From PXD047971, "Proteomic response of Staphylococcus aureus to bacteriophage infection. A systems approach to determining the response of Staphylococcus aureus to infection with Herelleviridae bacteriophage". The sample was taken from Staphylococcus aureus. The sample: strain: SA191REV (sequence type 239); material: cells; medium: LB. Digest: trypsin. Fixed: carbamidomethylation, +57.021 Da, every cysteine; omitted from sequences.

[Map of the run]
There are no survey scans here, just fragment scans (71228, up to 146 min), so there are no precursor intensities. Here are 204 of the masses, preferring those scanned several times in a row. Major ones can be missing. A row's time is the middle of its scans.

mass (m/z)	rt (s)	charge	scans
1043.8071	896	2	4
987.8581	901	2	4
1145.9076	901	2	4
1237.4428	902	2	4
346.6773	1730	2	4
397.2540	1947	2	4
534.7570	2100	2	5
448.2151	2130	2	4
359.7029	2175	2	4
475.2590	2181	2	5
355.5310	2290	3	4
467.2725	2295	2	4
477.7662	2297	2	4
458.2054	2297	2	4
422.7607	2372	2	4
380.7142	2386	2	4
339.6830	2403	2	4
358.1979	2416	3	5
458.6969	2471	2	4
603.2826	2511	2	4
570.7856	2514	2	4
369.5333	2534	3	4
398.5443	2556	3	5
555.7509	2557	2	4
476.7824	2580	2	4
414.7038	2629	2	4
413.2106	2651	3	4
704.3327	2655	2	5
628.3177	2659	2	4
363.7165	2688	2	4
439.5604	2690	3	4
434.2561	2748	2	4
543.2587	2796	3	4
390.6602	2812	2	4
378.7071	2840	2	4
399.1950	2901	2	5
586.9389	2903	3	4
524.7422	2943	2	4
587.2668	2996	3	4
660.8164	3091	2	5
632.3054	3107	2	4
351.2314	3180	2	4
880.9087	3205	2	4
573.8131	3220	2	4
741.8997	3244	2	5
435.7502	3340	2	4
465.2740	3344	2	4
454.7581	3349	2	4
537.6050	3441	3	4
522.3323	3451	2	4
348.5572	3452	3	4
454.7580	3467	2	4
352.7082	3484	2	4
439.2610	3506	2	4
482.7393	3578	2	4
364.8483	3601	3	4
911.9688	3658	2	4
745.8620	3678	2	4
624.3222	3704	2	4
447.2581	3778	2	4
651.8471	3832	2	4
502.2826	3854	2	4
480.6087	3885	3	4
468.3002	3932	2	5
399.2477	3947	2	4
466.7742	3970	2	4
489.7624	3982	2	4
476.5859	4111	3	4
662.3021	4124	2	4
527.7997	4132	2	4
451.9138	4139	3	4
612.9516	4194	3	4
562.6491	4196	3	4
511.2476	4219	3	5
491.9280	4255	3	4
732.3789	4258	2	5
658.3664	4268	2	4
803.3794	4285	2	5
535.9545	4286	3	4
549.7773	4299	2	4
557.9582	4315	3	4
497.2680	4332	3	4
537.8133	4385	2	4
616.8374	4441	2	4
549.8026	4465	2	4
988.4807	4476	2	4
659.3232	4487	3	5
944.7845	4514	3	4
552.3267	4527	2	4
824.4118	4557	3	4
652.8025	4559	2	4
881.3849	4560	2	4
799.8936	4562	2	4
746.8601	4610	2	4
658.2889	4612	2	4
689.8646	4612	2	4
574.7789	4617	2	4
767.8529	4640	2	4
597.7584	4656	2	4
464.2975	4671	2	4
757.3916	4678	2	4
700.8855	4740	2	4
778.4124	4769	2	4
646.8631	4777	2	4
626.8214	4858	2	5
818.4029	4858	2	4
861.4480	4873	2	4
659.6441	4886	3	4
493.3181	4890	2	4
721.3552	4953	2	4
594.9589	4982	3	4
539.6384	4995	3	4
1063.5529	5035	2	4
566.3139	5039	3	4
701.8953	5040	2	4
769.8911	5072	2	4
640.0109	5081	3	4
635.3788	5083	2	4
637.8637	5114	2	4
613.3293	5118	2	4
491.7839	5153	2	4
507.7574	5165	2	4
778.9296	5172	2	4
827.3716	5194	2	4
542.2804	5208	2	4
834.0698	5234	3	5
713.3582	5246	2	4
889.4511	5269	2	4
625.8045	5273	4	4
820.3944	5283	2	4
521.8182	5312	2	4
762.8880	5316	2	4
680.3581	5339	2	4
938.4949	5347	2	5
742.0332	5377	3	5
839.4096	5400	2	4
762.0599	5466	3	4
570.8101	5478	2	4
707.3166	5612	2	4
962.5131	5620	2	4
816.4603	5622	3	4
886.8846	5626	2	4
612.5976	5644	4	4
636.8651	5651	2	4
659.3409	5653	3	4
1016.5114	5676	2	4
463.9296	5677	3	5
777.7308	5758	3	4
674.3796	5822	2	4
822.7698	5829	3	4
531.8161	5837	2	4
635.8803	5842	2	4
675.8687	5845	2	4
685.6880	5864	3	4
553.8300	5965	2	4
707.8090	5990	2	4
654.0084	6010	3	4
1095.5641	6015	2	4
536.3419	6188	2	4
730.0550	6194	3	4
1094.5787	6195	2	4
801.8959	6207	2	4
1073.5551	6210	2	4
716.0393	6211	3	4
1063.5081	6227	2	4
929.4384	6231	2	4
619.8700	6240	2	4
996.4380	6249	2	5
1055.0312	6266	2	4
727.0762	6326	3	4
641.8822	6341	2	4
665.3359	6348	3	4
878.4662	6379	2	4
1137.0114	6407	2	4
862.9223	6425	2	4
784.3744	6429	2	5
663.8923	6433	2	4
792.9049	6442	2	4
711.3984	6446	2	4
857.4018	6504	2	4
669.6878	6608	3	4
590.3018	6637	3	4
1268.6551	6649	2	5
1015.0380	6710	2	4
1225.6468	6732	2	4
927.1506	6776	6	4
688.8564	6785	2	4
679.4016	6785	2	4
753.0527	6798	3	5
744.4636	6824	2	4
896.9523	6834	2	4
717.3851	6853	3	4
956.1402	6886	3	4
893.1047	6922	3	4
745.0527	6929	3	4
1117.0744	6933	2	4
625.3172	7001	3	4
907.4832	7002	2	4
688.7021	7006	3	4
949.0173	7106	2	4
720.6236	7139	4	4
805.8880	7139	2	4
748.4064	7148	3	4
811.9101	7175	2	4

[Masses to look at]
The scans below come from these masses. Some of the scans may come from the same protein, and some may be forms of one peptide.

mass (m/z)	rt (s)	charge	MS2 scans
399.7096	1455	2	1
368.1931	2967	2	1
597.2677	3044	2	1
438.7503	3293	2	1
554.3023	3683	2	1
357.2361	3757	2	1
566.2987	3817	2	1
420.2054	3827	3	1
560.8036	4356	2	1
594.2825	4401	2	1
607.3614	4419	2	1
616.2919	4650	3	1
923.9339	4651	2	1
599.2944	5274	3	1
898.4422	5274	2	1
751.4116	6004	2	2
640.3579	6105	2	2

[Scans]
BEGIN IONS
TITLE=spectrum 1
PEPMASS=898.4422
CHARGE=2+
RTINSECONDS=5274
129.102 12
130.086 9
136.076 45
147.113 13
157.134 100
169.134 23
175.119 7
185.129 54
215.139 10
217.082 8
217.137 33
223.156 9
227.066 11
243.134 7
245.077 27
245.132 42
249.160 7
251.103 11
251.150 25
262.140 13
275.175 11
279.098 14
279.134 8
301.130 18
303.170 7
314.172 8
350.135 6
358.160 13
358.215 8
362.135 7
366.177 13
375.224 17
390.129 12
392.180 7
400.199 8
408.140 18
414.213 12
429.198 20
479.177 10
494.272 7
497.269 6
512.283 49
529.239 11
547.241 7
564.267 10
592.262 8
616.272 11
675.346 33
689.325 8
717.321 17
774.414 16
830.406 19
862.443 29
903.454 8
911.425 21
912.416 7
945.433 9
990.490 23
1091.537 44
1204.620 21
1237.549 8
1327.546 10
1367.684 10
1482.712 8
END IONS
Peptide call: AIEDYLTSEVYHLDK
Estimated confidence: firm, 99%
From: Phosphoglucomutase (pgcA, Q99RE2)
Annotation: 129.102 y1-H2O, 130.086 y1-NH3, 136.076 imm(Y), 147.113 y1, 157.134 a2, 185.129 b2, 215.139 LT internal, 217.082 SE internal, 223.156 HL-CO internal, 227.066 ED-H2O internal, 243.134 IE internal, 245.077 ED internal, 251.103 DY-CO internal, 251.150 HL internal, 262.140 y2, 279.098 DY internal, 301.130 YH internal, 314.172 b3, 358.160 IED internal, 366.177 HLD internal, 375.224 y3, 390.129 EDY-H2O internal, 392.180 DYL internal, 400.199 VYH internal, 408.140 EDY internal, 414.213 YHL internal, 429.198 b4, 494.272 y4-H2O, 512.283 y4, 529.239 EVYH internal, 564.267 a5, 592.262 b5, 675.346 y5, 774.414 y6, 903.454 y7, 990.490 y8, 1091.537 y9, 1204.620 y10, 1367.684 y11, 1482.712 y12

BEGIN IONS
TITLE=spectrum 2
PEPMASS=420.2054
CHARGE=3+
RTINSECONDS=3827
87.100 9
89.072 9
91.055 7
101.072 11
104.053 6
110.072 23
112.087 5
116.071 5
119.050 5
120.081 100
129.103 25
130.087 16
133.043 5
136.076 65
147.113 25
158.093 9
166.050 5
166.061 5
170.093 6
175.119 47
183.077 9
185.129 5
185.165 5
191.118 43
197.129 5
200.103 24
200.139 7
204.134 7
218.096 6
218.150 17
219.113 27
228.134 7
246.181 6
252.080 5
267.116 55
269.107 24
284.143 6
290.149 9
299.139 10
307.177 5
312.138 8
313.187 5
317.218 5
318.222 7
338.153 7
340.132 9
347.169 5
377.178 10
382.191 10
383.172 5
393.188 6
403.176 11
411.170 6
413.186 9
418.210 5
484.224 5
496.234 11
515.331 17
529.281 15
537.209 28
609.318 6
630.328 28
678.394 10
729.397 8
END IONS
Peptide call: MHINLLCSDR
Estimated confidence: firm, 99%
From: Thiamine diphosphokinase (thiN, A0A2S6DS40)
Annotation: 104.053 imm(M), 110.072 imm(H), 112.087 imm(R-NH3), 133.043 imm(C(cam)), 158.093 y1-NH3, 175.119 y1, 269.107 b2, 290.149 y2, 377.178 y3, 382.191 b3, 496.234 b4, 537.209 y4, 609.318 b5

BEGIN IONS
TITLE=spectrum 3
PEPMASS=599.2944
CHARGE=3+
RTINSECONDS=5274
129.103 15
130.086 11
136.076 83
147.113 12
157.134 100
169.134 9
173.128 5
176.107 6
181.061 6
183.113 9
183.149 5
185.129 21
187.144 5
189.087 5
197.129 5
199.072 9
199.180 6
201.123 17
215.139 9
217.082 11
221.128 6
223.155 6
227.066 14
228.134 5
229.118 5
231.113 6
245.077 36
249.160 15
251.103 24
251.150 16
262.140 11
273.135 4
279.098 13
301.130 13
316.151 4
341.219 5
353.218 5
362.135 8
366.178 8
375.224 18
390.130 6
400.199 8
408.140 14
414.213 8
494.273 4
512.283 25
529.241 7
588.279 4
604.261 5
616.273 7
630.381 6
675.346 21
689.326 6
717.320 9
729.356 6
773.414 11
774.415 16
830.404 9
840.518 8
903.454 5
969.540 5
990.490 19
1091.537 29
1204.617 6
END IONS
Same neutral mass as scan 1, at another charge and at about the same time. Shared peaks include scan 1's y3, y4, y5, y6, y7, y8, y9 and y10.
Peptide call: AIEDYLTSEVYHLDK
Estimated confidence: firm, 99%
From: Phosphoglucomutase (pgcA, Q99RE2)
Annotation: 129.103 y1-H2O, 130.086 y1-NH3, 136.076 imm(Y), 147.113 y1, 157.134 a2, 185.129 b2, 187.144 LT-CO internal, 189.087 TS internal, 197.129 LT-H2O internal, 199.072 SE-H2O internal, 201.123 EV-CO internal, 215.139 LT internal, 217.082 SE internal, 223.155 HL-CO internal, 227.066 ED-H2O internal, 229.118 EV internal, 245.077 ED internal, 251.103 DY-CO internal, 251.150 HL internal, 262.140 y2, 273.135 YH-CO internal, 279.098 DY internal, 301.130 YH internal, 316.151 SEV internal, 366.178 HLD internal, 375.224 y3, 390.130 EDY-H2O internal, 400.199 VYH internal, 408.140 EDY internal, 414.213 YHL internal, 494.273 y4-H2O, 512.283 y4, 529.241 EVYH internal, 675.346 y5, 774.415 y6, 903.454 y7, 990.490 y8, 1091.537 y9, 1204.617 y10

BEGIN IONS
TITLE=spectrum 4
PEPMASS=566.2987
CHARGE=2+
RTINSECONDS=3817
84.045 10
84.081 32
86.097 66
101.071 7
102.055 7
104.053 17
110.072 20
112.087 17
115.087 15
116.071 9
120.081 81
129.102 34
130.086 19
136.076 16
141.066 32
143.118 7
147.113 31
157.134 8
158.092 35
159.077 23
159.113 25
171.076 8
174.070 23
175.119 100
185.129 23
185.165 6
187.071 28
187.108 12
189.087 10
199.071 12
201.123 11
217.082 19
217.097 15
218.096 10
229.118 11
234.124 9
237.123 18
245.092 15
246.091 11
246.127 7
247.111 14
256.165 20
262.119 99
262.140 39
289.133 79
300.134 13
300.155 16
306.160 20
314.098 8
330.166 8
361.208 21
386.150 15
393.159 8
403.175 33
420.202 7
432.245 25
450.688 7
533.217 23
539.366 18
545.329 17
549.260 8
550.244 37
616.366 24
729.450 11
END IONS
Peptide call: ADTDLALAVDK
Estimated confidence: firm, 99%
From: Thiamine diphosphokinase (thiN, A0A2S6DS40)
Annotation: 84.081 imm(K-NH3), 86.097 imm(L/I), 129.102 y1-H2O, 130.086 y1-NH3, 147.113 y1, 159.077 a2, 187.071 b2, 256.165 ALA internal, 262.140 y2, 300.155 DLA internal, 330.166 TDL internal, 361.208 y3, 432.245 y4, 545.329 y5, 616.366 y6, 729.450 y7

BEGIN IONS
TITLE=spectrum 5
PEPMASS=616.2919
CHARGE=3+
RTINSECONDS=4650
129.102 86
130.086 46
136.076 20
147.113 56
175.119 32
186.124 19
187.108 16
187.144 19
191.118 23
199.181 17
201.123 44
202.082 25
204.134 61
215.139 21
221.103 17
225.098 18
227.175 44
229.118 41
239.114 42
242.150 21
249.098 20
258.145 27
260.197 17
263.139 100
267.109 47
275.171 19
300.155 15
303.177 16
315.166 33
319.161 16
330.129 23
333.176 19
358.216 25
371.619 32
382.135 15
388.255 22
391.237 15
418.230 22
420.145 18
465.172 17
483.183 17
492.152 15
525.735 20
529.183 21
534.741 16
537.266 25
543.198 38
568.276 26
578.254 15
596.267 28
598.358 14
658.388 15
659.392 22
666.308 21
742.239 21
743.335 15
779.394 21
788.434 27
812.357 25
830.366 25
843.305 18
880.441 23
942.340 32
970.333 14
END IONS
Peptide call: HEDTLFSHTLEGFEGK
Estimated confidence: firm, 99%
From: a variant or close relative of Phosphoglucomutase (pgcA, Q99RE2)
Annotation: 129.102 y1-H2O, 130.086 y1-NH3, 147.113 y1, 186.124 y2-H2O, 187.108 y2-NH3, 204.134 y2, 239.114 a2, 249.098 b2-H2O, 267.109 b2, 300.155 LEG internal, 315.166 y3-H2O, 333.176 y3, 382.135 b3, 465.172 b4-H2O, 483.183 b4, 525.735 b9-H2O^2, 534.741 b9^2, 537.266 y5, 568.276 a5, 578.254 b5-H2O, 596.267 b5, 666.308 y6, 743.335 b6, 779.394 y7, 812.357 b7-H2O, 830.366 b7, 880.441 y8

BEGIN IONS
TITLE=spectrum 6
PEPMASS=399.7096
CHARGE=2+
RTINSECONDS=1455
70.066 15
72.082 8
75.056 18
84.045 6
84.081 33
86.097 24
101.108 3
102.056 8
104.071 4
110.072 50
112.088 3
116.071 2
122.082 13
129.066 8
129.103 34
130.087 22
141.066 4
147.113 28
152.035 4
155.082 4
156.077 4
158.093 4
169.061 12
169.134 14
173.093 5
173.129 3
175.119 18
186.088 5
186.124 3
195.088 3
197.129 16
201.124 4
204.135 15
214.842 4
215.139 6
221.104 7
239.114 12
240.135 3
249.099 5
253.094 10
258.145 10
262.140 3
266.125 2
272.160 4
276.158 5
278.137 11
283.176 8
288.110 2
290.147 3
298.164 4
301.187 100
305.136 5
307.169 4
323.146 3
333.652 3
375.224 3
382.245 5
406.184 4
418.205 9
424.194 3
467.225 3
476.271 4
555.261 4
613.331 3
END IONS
Peptide call: GQHTVEK
Estimated confidence: firm, 99%
From: Thiamine diphosphokinase (thiN, A0A2S6DS40)
Annotation: 72.082 imm(V), 84.045 imm(E-H2O), 84.081 imm(K-NH3), 101.108 imm(K), 102.056 imm(E), 110.072 imm(H), 129.103 y1-H2O, 130.087 y1-NH3, 147.113 y1, 158.093 a2, 169.061 b2-NH3, 186.088 b2, 258.145 y2-H2O, 276.158 y2, 298.164 y5-H2O^2, 305.136 b3-H2O, 307.169 y5^2, 323.146 b3, 375.224 y3, 406.184 b4-H2O, 424.194 b4, 467.225 HTVE internal, 476.271 y4, 613.331 y5

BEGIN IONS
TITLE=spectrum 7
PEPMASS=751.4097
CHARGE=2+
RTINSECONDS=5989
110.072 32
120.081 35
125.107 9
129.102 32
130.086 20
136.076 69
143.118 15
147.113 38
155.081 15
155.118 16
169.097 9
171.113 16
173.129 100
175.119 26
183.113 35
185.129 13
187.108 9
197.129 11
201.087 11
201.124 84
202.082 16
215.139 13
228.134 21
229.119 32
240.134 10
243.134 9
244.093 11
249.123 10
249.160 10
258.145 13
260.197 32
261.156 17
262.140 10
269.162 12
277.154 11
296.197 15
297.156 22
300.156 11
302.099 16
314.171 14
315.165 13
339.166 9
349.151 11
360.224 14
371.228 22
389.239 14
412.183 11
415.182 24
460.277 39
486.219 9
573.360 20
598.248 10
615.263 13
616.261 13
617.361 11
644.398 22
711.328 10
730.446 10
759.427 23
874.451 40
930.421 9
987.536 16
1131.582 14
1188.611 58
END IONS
Peptide call: LSIGGSIDDALAEIK
Estimated confidence: firm, 99%
From: phosphoenolpyruvate--glycerone phosphotransferase (dhaM, W8TNP4)
Annotation: 129.102 y1-H2O, 130.086 y1-NH3, 143.118 IG-CO internal, 147.113 y1, 171.113 IG internal, 173.129 a2, 183.113 b2-H2O, 185.129 AL internal, 201.087 AE internal, 201.124 b2, 202.082 GGS internal, 215.139 EI-CO internal, 228.134 IGG internal, 229.119 ID internal, 240.134 SIG-H2O internal, 243.134 EI internal, 258.145 SIG internal, 260.197 y2, 296.197 b3-H2O, 300.156 DAL internal, 302.099 DDA internal, 314.171 LAE internal, 315.165 SIGG internal, 371.228 b4, 389.239 y3, 415.182 IDDA internal, 460.277 y4, 573.360 y5, 644.398 y6, 759.427 y7, 874.451 y8, 987.536 y9, 1131.582 y11, 1188.611 y12

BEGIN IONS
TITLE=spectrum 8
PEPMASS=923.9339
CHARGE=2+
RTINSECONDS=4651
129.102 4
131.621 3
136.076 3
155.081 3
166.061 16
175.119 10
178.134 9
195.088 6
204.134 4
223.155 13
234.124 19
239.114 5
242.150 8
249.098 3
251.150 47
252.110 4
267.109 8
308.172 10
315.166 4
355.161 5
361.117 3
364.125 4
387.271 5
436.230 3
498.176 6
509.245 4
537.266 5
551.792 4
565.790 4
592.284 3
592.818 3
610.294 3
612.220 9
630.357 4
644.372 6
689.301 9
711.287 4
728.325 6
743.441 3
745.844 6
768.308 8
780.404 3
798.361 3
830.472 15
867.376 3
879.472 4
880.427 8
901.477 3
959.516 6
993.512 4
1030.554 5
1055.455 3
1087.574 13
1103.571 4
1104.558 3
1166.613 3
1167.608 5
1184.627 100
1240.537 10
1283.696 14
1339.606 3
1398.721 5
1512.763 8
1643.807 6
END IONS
The same neutral mass as scan 5, in a different charge state and at about the same time. Recurring here: scan 5's b2, y2 and y5.
Peptide call: HEDTLFSHTLEGFEGK
Estimated confidence: good, 90%
From: a variant or close relative of Phosphoglucomutase (pgcA, Q99RE2)
Annotation: 129.102 y1-H2O, 204.134 y2, 239.114 a2, 249.098 b2-H2O, 267.109 b2, 315.166 y3-H2O, 364.125 b3-H2O, 537.266 y5

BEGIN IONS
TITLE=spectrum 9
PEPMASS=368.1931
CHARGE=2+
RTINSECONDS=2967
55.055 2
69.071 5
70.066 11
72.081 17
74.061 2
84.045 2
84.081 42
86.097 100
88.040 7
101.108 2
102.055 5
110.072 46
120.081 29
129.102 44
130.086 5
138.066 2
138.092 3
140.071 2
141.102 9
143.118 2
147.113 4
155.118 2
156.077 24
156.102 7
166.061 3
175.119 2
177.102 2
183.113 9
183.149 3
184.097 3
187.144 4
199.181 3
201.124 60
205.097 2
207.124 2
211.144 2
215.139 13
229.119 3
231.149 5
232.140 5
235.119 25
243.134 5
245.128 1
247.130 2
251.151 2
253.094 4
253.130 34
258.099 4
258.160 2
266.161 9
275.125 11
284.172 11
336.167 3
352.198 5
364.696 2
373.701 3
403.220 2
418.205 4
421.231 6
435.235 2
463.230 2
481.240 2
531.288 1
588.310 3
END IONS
Peptide call: FGLGEGR
Estimated confidence: firm, 98%
From: Phosphoglucomutase (pgcA, Q99RE2)
Annotation: 84.045 imm(E-H2O), 86.097 imm(L/I), 102.055 imm(E), 120.081 imm(F), 175.119 y1, 177.102 a2, 205.097 b2, 232.140 y2, 418.205 y4, 531.288 y5, 588.310 y6

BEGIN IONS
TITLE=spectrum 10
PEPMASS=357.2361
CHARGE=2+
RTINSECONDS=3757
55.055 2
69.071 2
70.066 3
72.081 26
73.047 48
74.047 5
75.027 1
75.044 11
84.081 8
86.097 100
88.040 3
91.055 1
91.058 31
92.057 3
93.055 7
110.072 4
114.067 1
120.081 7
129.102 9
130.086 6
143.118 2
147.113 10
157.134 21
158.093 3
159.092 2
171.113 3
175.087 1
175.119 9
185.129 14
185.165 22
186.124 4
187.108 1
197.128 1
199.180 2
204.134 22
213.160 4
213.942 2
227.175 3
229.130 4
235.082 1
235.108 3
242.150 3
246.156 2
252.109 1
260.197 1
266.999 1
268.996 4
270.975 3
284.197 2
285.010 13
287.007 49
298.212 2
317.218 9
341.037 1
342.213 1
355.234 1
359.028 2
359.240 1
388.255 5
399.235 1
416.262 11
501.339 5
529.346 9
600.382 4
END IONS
Peptide call: LALGLAR
Estimated confidence: good, 95%
From: Phosphoglucomutase (pgcA, Q99RE2)
Annotation: 86.097 imm(L/I), 157.134 a2, 158.093 y1-NH3, 175.119 y1, 185.129 b2, 229.130 y2-NH3, 242.150 ALG internal, 246.156 y2, 284.197 LGL internal, 298.212 b3, 342.213 y3-NH3, 355.234 b4, 359.240 y3, 399.235 y4-NH3, 416.262 y4, 529.346 y5, 600.382 y6

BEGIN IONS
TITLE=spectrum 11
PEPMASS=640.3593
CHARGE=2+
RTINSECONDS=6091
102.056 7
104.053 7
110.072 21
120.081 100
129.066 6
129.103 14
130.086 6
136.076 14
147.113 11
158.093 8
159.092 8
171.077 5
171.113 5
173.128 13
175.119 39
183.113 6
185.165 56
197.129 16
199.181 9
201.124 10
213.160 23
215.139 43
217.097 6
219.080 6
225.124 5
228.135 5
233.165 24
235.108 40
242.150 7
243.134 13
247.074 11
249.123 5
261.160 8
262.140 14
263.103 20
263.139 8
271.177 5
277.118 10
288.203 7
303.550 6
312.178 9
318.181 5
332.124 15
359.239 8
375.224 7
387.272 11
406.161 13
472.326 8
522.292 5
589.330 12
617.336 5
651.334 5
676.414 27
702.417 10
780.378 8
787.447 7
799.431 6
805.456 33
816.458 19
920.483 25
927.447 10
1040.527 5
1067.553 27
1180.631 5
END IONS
Peptide call: VLFDEGFIALR
Estimated confidence: firm, 99%
From: Phosphoglucomutase (pgcA, Q99RE2)
Annotation: 102.056 imm(E), 120.081 imm(F), 158.093 y1-NH3, 175.119 y1, 185.165 a2, 213.160 b2, 233.165 LF-CO internal, 235.108 FD-CO internal, 261.160 LF internal, 263.103 FD internal, 271.177 y2-NH3, 288.203 y2, 318.181 GFI internal, 359.239 y3, 472.326 y4, 676.414 y6, 787.447 y7-H2O, 805.456 y7, 920.483 y8, 1067.553 y9, 1180.631 y10

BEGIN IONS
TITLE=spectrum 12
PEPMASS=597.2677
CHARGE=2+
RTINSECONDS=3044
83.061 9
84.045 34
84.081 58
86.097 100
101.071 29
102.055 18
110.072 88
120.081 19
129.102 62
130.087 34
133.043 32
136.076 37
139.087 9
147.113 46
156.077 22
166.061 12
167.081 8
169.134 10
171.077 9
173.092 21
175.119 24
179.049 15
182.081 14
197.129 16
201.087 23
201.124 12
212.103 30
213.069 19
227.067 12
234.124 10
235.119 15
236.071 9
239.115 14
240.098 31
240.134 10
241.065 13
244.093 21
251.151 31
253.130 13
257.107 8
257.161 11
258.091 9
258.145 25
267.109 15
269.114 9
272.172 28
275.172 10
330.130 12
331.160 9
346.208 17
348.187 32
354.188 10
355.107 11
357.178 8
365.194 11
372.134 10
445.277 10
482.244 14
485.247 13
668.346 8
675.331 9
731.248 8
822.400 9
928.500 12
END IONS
Peptide call: CPNFDDVAQK
Estimated confidence: firm, 99%
From: a variant or close relative of Phosphoglucomutase (pgcA, Q99RE2)
Annotation: 84.045 imm(Q-NH3), 84.081 imm(K-NH3), 101.071 imm(Q), 120.081 imm(F), 129.102 y1-H2O, 130.087 y1-NH3, 133.043 a1, 147.113 y1, 257.161 y2-H2O, 258.091 b2, 258.145 y2-NH3, 275.172 y2, 346.208 y3, 355.107 b3-NH3, 372.134 b3, 445.277 y4, 675.331 y6, 731.248 b6-H2O, 822.400 y7

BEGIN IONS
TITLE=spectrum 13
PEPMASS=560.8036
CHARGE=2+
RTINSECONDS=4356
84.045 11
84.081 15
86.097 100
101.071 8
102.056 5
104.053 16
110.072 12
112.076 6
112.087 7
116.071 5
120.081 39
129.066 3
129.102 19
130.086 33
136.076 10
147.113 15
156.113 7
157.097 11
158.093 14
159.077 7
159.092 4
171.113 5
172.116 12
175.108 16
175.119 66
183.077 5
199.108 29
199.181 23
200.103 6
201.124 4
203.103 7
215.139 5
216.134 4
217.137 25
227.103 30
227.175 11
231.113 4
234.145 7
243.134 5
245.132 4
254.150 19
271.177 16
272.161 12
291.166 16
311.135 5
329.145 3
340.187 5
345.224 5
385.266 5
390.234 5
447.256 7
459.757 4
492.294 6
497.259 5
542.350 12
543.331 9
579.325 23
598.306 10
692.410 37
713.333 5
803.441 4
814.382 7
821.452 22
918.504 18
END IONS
Peptide call: TTPELSFAVR
Estimated confidence: firm, 99%
From: Phosphoglucomutase (pgcA, Q99RE2)
Annotation: 84.045 imm(E-H2O), 86.097 imm(L/I), 102.056 imm(E), 112.087 imm(R-NH3), 120.081 imm(F), 158.093 y1-NH3, 171.113 AV internal, 175.108 a2, 175.119 y1, 199.108 TP internal, 201.124 LS internal, 203.103 b2, 215.139 EL-CO internal, 227.103 PE internal, 243.134 EL internal, 272.161 a3, 340.187 PEL internal, 345.224 y3, 459.757 y8^2, 492.294 y4, 579.325 y5, 692.410 y6, 803.441 y7-H2O, 821.452 y7, 918.504 y8
Likely also present: MLEAQFFTDTGQHR, 3+, precursor 560.93. Ions: 245.132 b2, 497.259 y4, 598.306 y5, 713.333 y6, 814.382 y7

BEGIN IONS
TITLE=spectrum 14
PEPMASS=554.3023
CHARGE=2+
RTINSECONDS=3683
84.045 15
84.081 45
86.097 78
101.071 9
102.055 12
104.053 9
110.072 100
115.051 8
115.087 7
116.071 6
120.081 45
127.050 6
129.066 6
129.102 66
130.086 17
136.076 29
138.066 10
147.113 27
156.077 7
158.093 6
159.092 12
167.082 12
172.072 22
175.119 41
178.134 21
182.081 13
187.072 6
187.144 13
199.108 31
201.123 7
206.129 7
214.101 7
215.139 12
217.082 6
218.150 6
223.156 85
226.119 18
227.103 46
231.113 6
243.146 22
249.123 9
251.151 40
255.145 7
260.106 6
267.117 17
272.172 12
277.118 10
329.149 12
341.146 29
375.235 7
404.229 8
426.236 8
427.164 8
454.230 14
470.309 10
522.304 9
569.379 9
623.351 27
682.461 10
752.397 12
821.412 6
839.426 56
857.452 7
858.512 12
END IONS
Peptide call: HLPQDIWAK
Estimated confidence: firm, 98%
From: Thiamine diphosphokinase (thiN, A0A2S6DS40)
Annotation: 84.045 imm(Q-NH3), 84.081 imm(K-NH3), 86.097 imm(L/I), 101.071 imm(Q), 110.072 imm(H), 129.102 y1-H2O, 130.086 y1-NH3, 147.113 y1, 159.092 imm(W), 201.123 y2-NH3, 218.150 y2, 223.156 a2, 251.151 b2, 341.146 PQD internal, 404.229 y3, 454.230 LPQD internal, 857.452 y7
Likely also present: GGGVSETFTVR, 2+, precursor 555.28. Ions: 115.051 b2, 172.072 b3, 175.119 y1, 375.235 y3, 522.304 y4, 623.351 y5, 752.397 y6, 839.426 y7

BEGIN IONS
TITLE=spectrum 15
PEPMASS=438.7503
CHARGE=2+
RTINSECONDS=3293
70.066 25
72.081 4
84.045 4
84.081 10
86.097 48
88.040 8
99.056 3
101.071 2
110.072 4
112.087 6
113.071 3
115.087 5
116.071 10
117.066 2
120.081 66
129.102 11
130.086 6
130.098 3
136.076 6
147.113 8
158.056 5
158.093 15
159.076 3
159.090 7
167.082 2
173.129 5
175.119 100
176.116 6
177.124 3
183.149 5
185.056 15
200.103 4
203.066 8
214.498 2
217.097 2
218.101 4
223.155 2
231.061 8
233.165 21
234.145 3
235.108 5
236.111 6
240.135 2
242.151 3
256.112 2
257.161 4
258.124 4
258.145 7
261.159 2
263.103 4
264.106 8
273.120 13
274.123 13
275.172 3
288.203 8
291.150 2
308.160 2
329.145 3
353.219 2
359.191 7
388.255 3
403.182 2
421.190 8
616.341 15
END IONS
Peptide call: FIAQEIR
Estimated confidence: speculative, 35%
Runners-up: IFNNIQK [speculative, 5%]
More than one peptide fits the precursor and some of the fragments.
From: Phosphoglucomutase (pgcA, Q99RE2), if the peptide is right
Annotation under the best match: 84.045 imm(E-H2O), 86.097 imm(L/I), 101.071 imm(Q), 112.087 imm(R-NH3), 120.081 imm(F), 158.093 y1-NH3, 175.119 y1, 200.103 AQ internal, 233.165 a2, 261.159 b2, 288.203 y2, 329.145 AQE internal, 616.341 y5

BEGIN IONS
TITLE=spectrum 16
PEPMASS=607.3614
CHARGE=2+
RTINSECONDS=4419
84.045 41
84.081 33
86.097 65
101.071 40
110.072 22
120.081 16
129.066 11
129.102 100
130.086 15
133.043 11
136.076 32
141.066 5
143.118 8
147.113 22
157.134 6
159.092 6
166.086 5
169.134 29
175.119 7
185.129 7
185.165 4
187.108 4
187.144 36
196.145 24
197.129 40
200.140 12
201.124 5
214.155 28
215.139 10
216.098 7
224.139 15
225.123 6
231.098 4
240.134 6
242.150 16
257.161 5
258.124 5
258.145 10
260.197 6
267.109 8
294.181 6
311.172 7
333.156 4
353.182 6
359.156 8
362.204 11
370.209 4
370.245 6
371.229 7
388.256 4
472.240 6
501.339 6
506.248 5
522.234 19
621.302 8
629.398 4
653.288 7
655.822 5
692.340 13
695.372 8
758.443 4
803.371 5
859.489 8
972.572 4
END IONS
Peptide call: QLLTEQLQIK
Estimated confidence: firm, 99%
From: Thiamine diphosphokinase (thiN, A0A2S6DS40)
Annotation: 84.045 imm(E-H2O), 84.081 imm(K-NH3), 86.097 imm(L/I), 101.071 a1, 129.102 y1-H2O, 130.086 y1-NH3, 147.113 y1, 214.155 a2, 224.139 b2-H2O, 225.123 b2-NH3, 242.150 b2, 260.197 y2, 359.156 TEQ internal, 370.209 QLQ internal, 370.245 y3-H2O, 371.229 y3-NH3, 388.256 y3, 472.240 LTEQ internal, 501.339 y4, 629.398 y5, 695.372 b6-H2O, 758.443 y6, 859.489 y7, 972.572 y8

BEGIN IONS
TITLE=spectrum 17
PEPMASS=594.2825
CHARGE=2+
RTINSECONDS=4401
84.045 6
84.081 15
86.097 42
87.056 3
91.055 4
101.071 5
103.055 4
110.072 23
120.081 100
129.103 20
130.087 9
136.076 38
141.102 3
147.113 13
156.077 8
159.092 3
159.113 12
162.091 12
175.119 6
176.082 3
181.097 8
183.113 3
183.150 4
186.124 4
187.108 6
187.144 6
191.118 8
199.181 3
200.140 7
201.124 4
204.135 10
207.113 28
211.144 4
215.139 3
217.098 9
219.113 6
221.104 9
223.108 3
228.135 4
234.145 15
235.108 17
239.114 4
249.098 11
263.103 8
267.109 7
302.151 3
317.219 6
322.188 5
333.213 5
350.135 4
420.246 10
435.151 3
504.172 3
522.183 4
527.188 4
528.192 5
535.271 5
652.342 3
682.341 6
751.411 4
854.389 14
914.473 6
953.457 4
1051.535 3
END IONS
Peptide call: FSVGDFDSVSK
Estimated confidence: firm, 99%
From: Thiamine diphosphokinase (thiN, A0A2S6DS40)
Annotation: 84.081 imm(K-NH3), 120.081 imm(F), 129.103 y1-H2O, 130.087 y1-NH3, 147.113 y1, 207.113 a2, 217.098 b2-H2O, 234.145 y2, 235.108 b2, 333.213 y3, 350.135 FDS internal, 420.246 y4, 435.151 GDFD internal, 535.271 y5, 682.341 y6, 854.389 y8, 953.457 y9

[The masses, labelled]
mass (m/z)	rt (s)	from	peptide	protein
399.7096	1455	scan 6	GQHTVEK	thiN
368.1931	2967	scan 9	FGLGEGR	pgcA
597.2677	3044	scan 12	CPNFDDVAQK	a variant or close relative of pgcA
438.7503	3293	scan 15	FIAQEIR (only a guess)	pgcA, if the peptide is right
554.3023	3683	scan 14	HLPQDIWAK	thiN
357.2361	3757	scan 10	LALGLAR	pgcA
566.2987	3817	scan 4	ADTDLALAVDK	thiN
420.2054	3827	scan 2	MHINLLCSDR	thiN
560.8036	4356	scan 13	TTPELSFAVR	pgcA
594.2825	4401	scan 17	FSVGDFDSVSK	thiN
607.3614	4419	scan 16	QLLTEQLQIK	thiN
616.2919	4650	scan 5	HEDTLFSHTLEGFEGK	a variant or close relative of pgcA
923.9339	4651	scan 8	HEDTLFSHTLEGFEGK	a variant or close relative of pgcA
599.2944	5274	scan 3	AIEDYLTSEVYHLDK	pgcA
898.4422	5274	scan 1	AIEDYLTSEVYHLDK	pgcA
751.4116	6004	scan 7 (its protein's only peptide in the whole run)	LSIGGSIDDALAEIK	dhaM (rests on one peptide)
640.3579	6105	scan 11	VLFDEGFIALR	pgcA

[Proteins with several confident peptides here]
- Scans 1, 3, 5, 8, 9, 10, 11, 12 and 13: 7 peptides of Phosphoglucomutase (pgcA, Q99RE2) or of its close relatives. Scan 15 may belong here too.
- Scans 2, 4, 6, 14, 16 and 17: 6 peptides of Thiamine diphosphokinase (thiN, A0A2S6DS40). These scans cover residues 1-19, 44-54, 58-67, 74-84 and 140-146 of its 213 residues.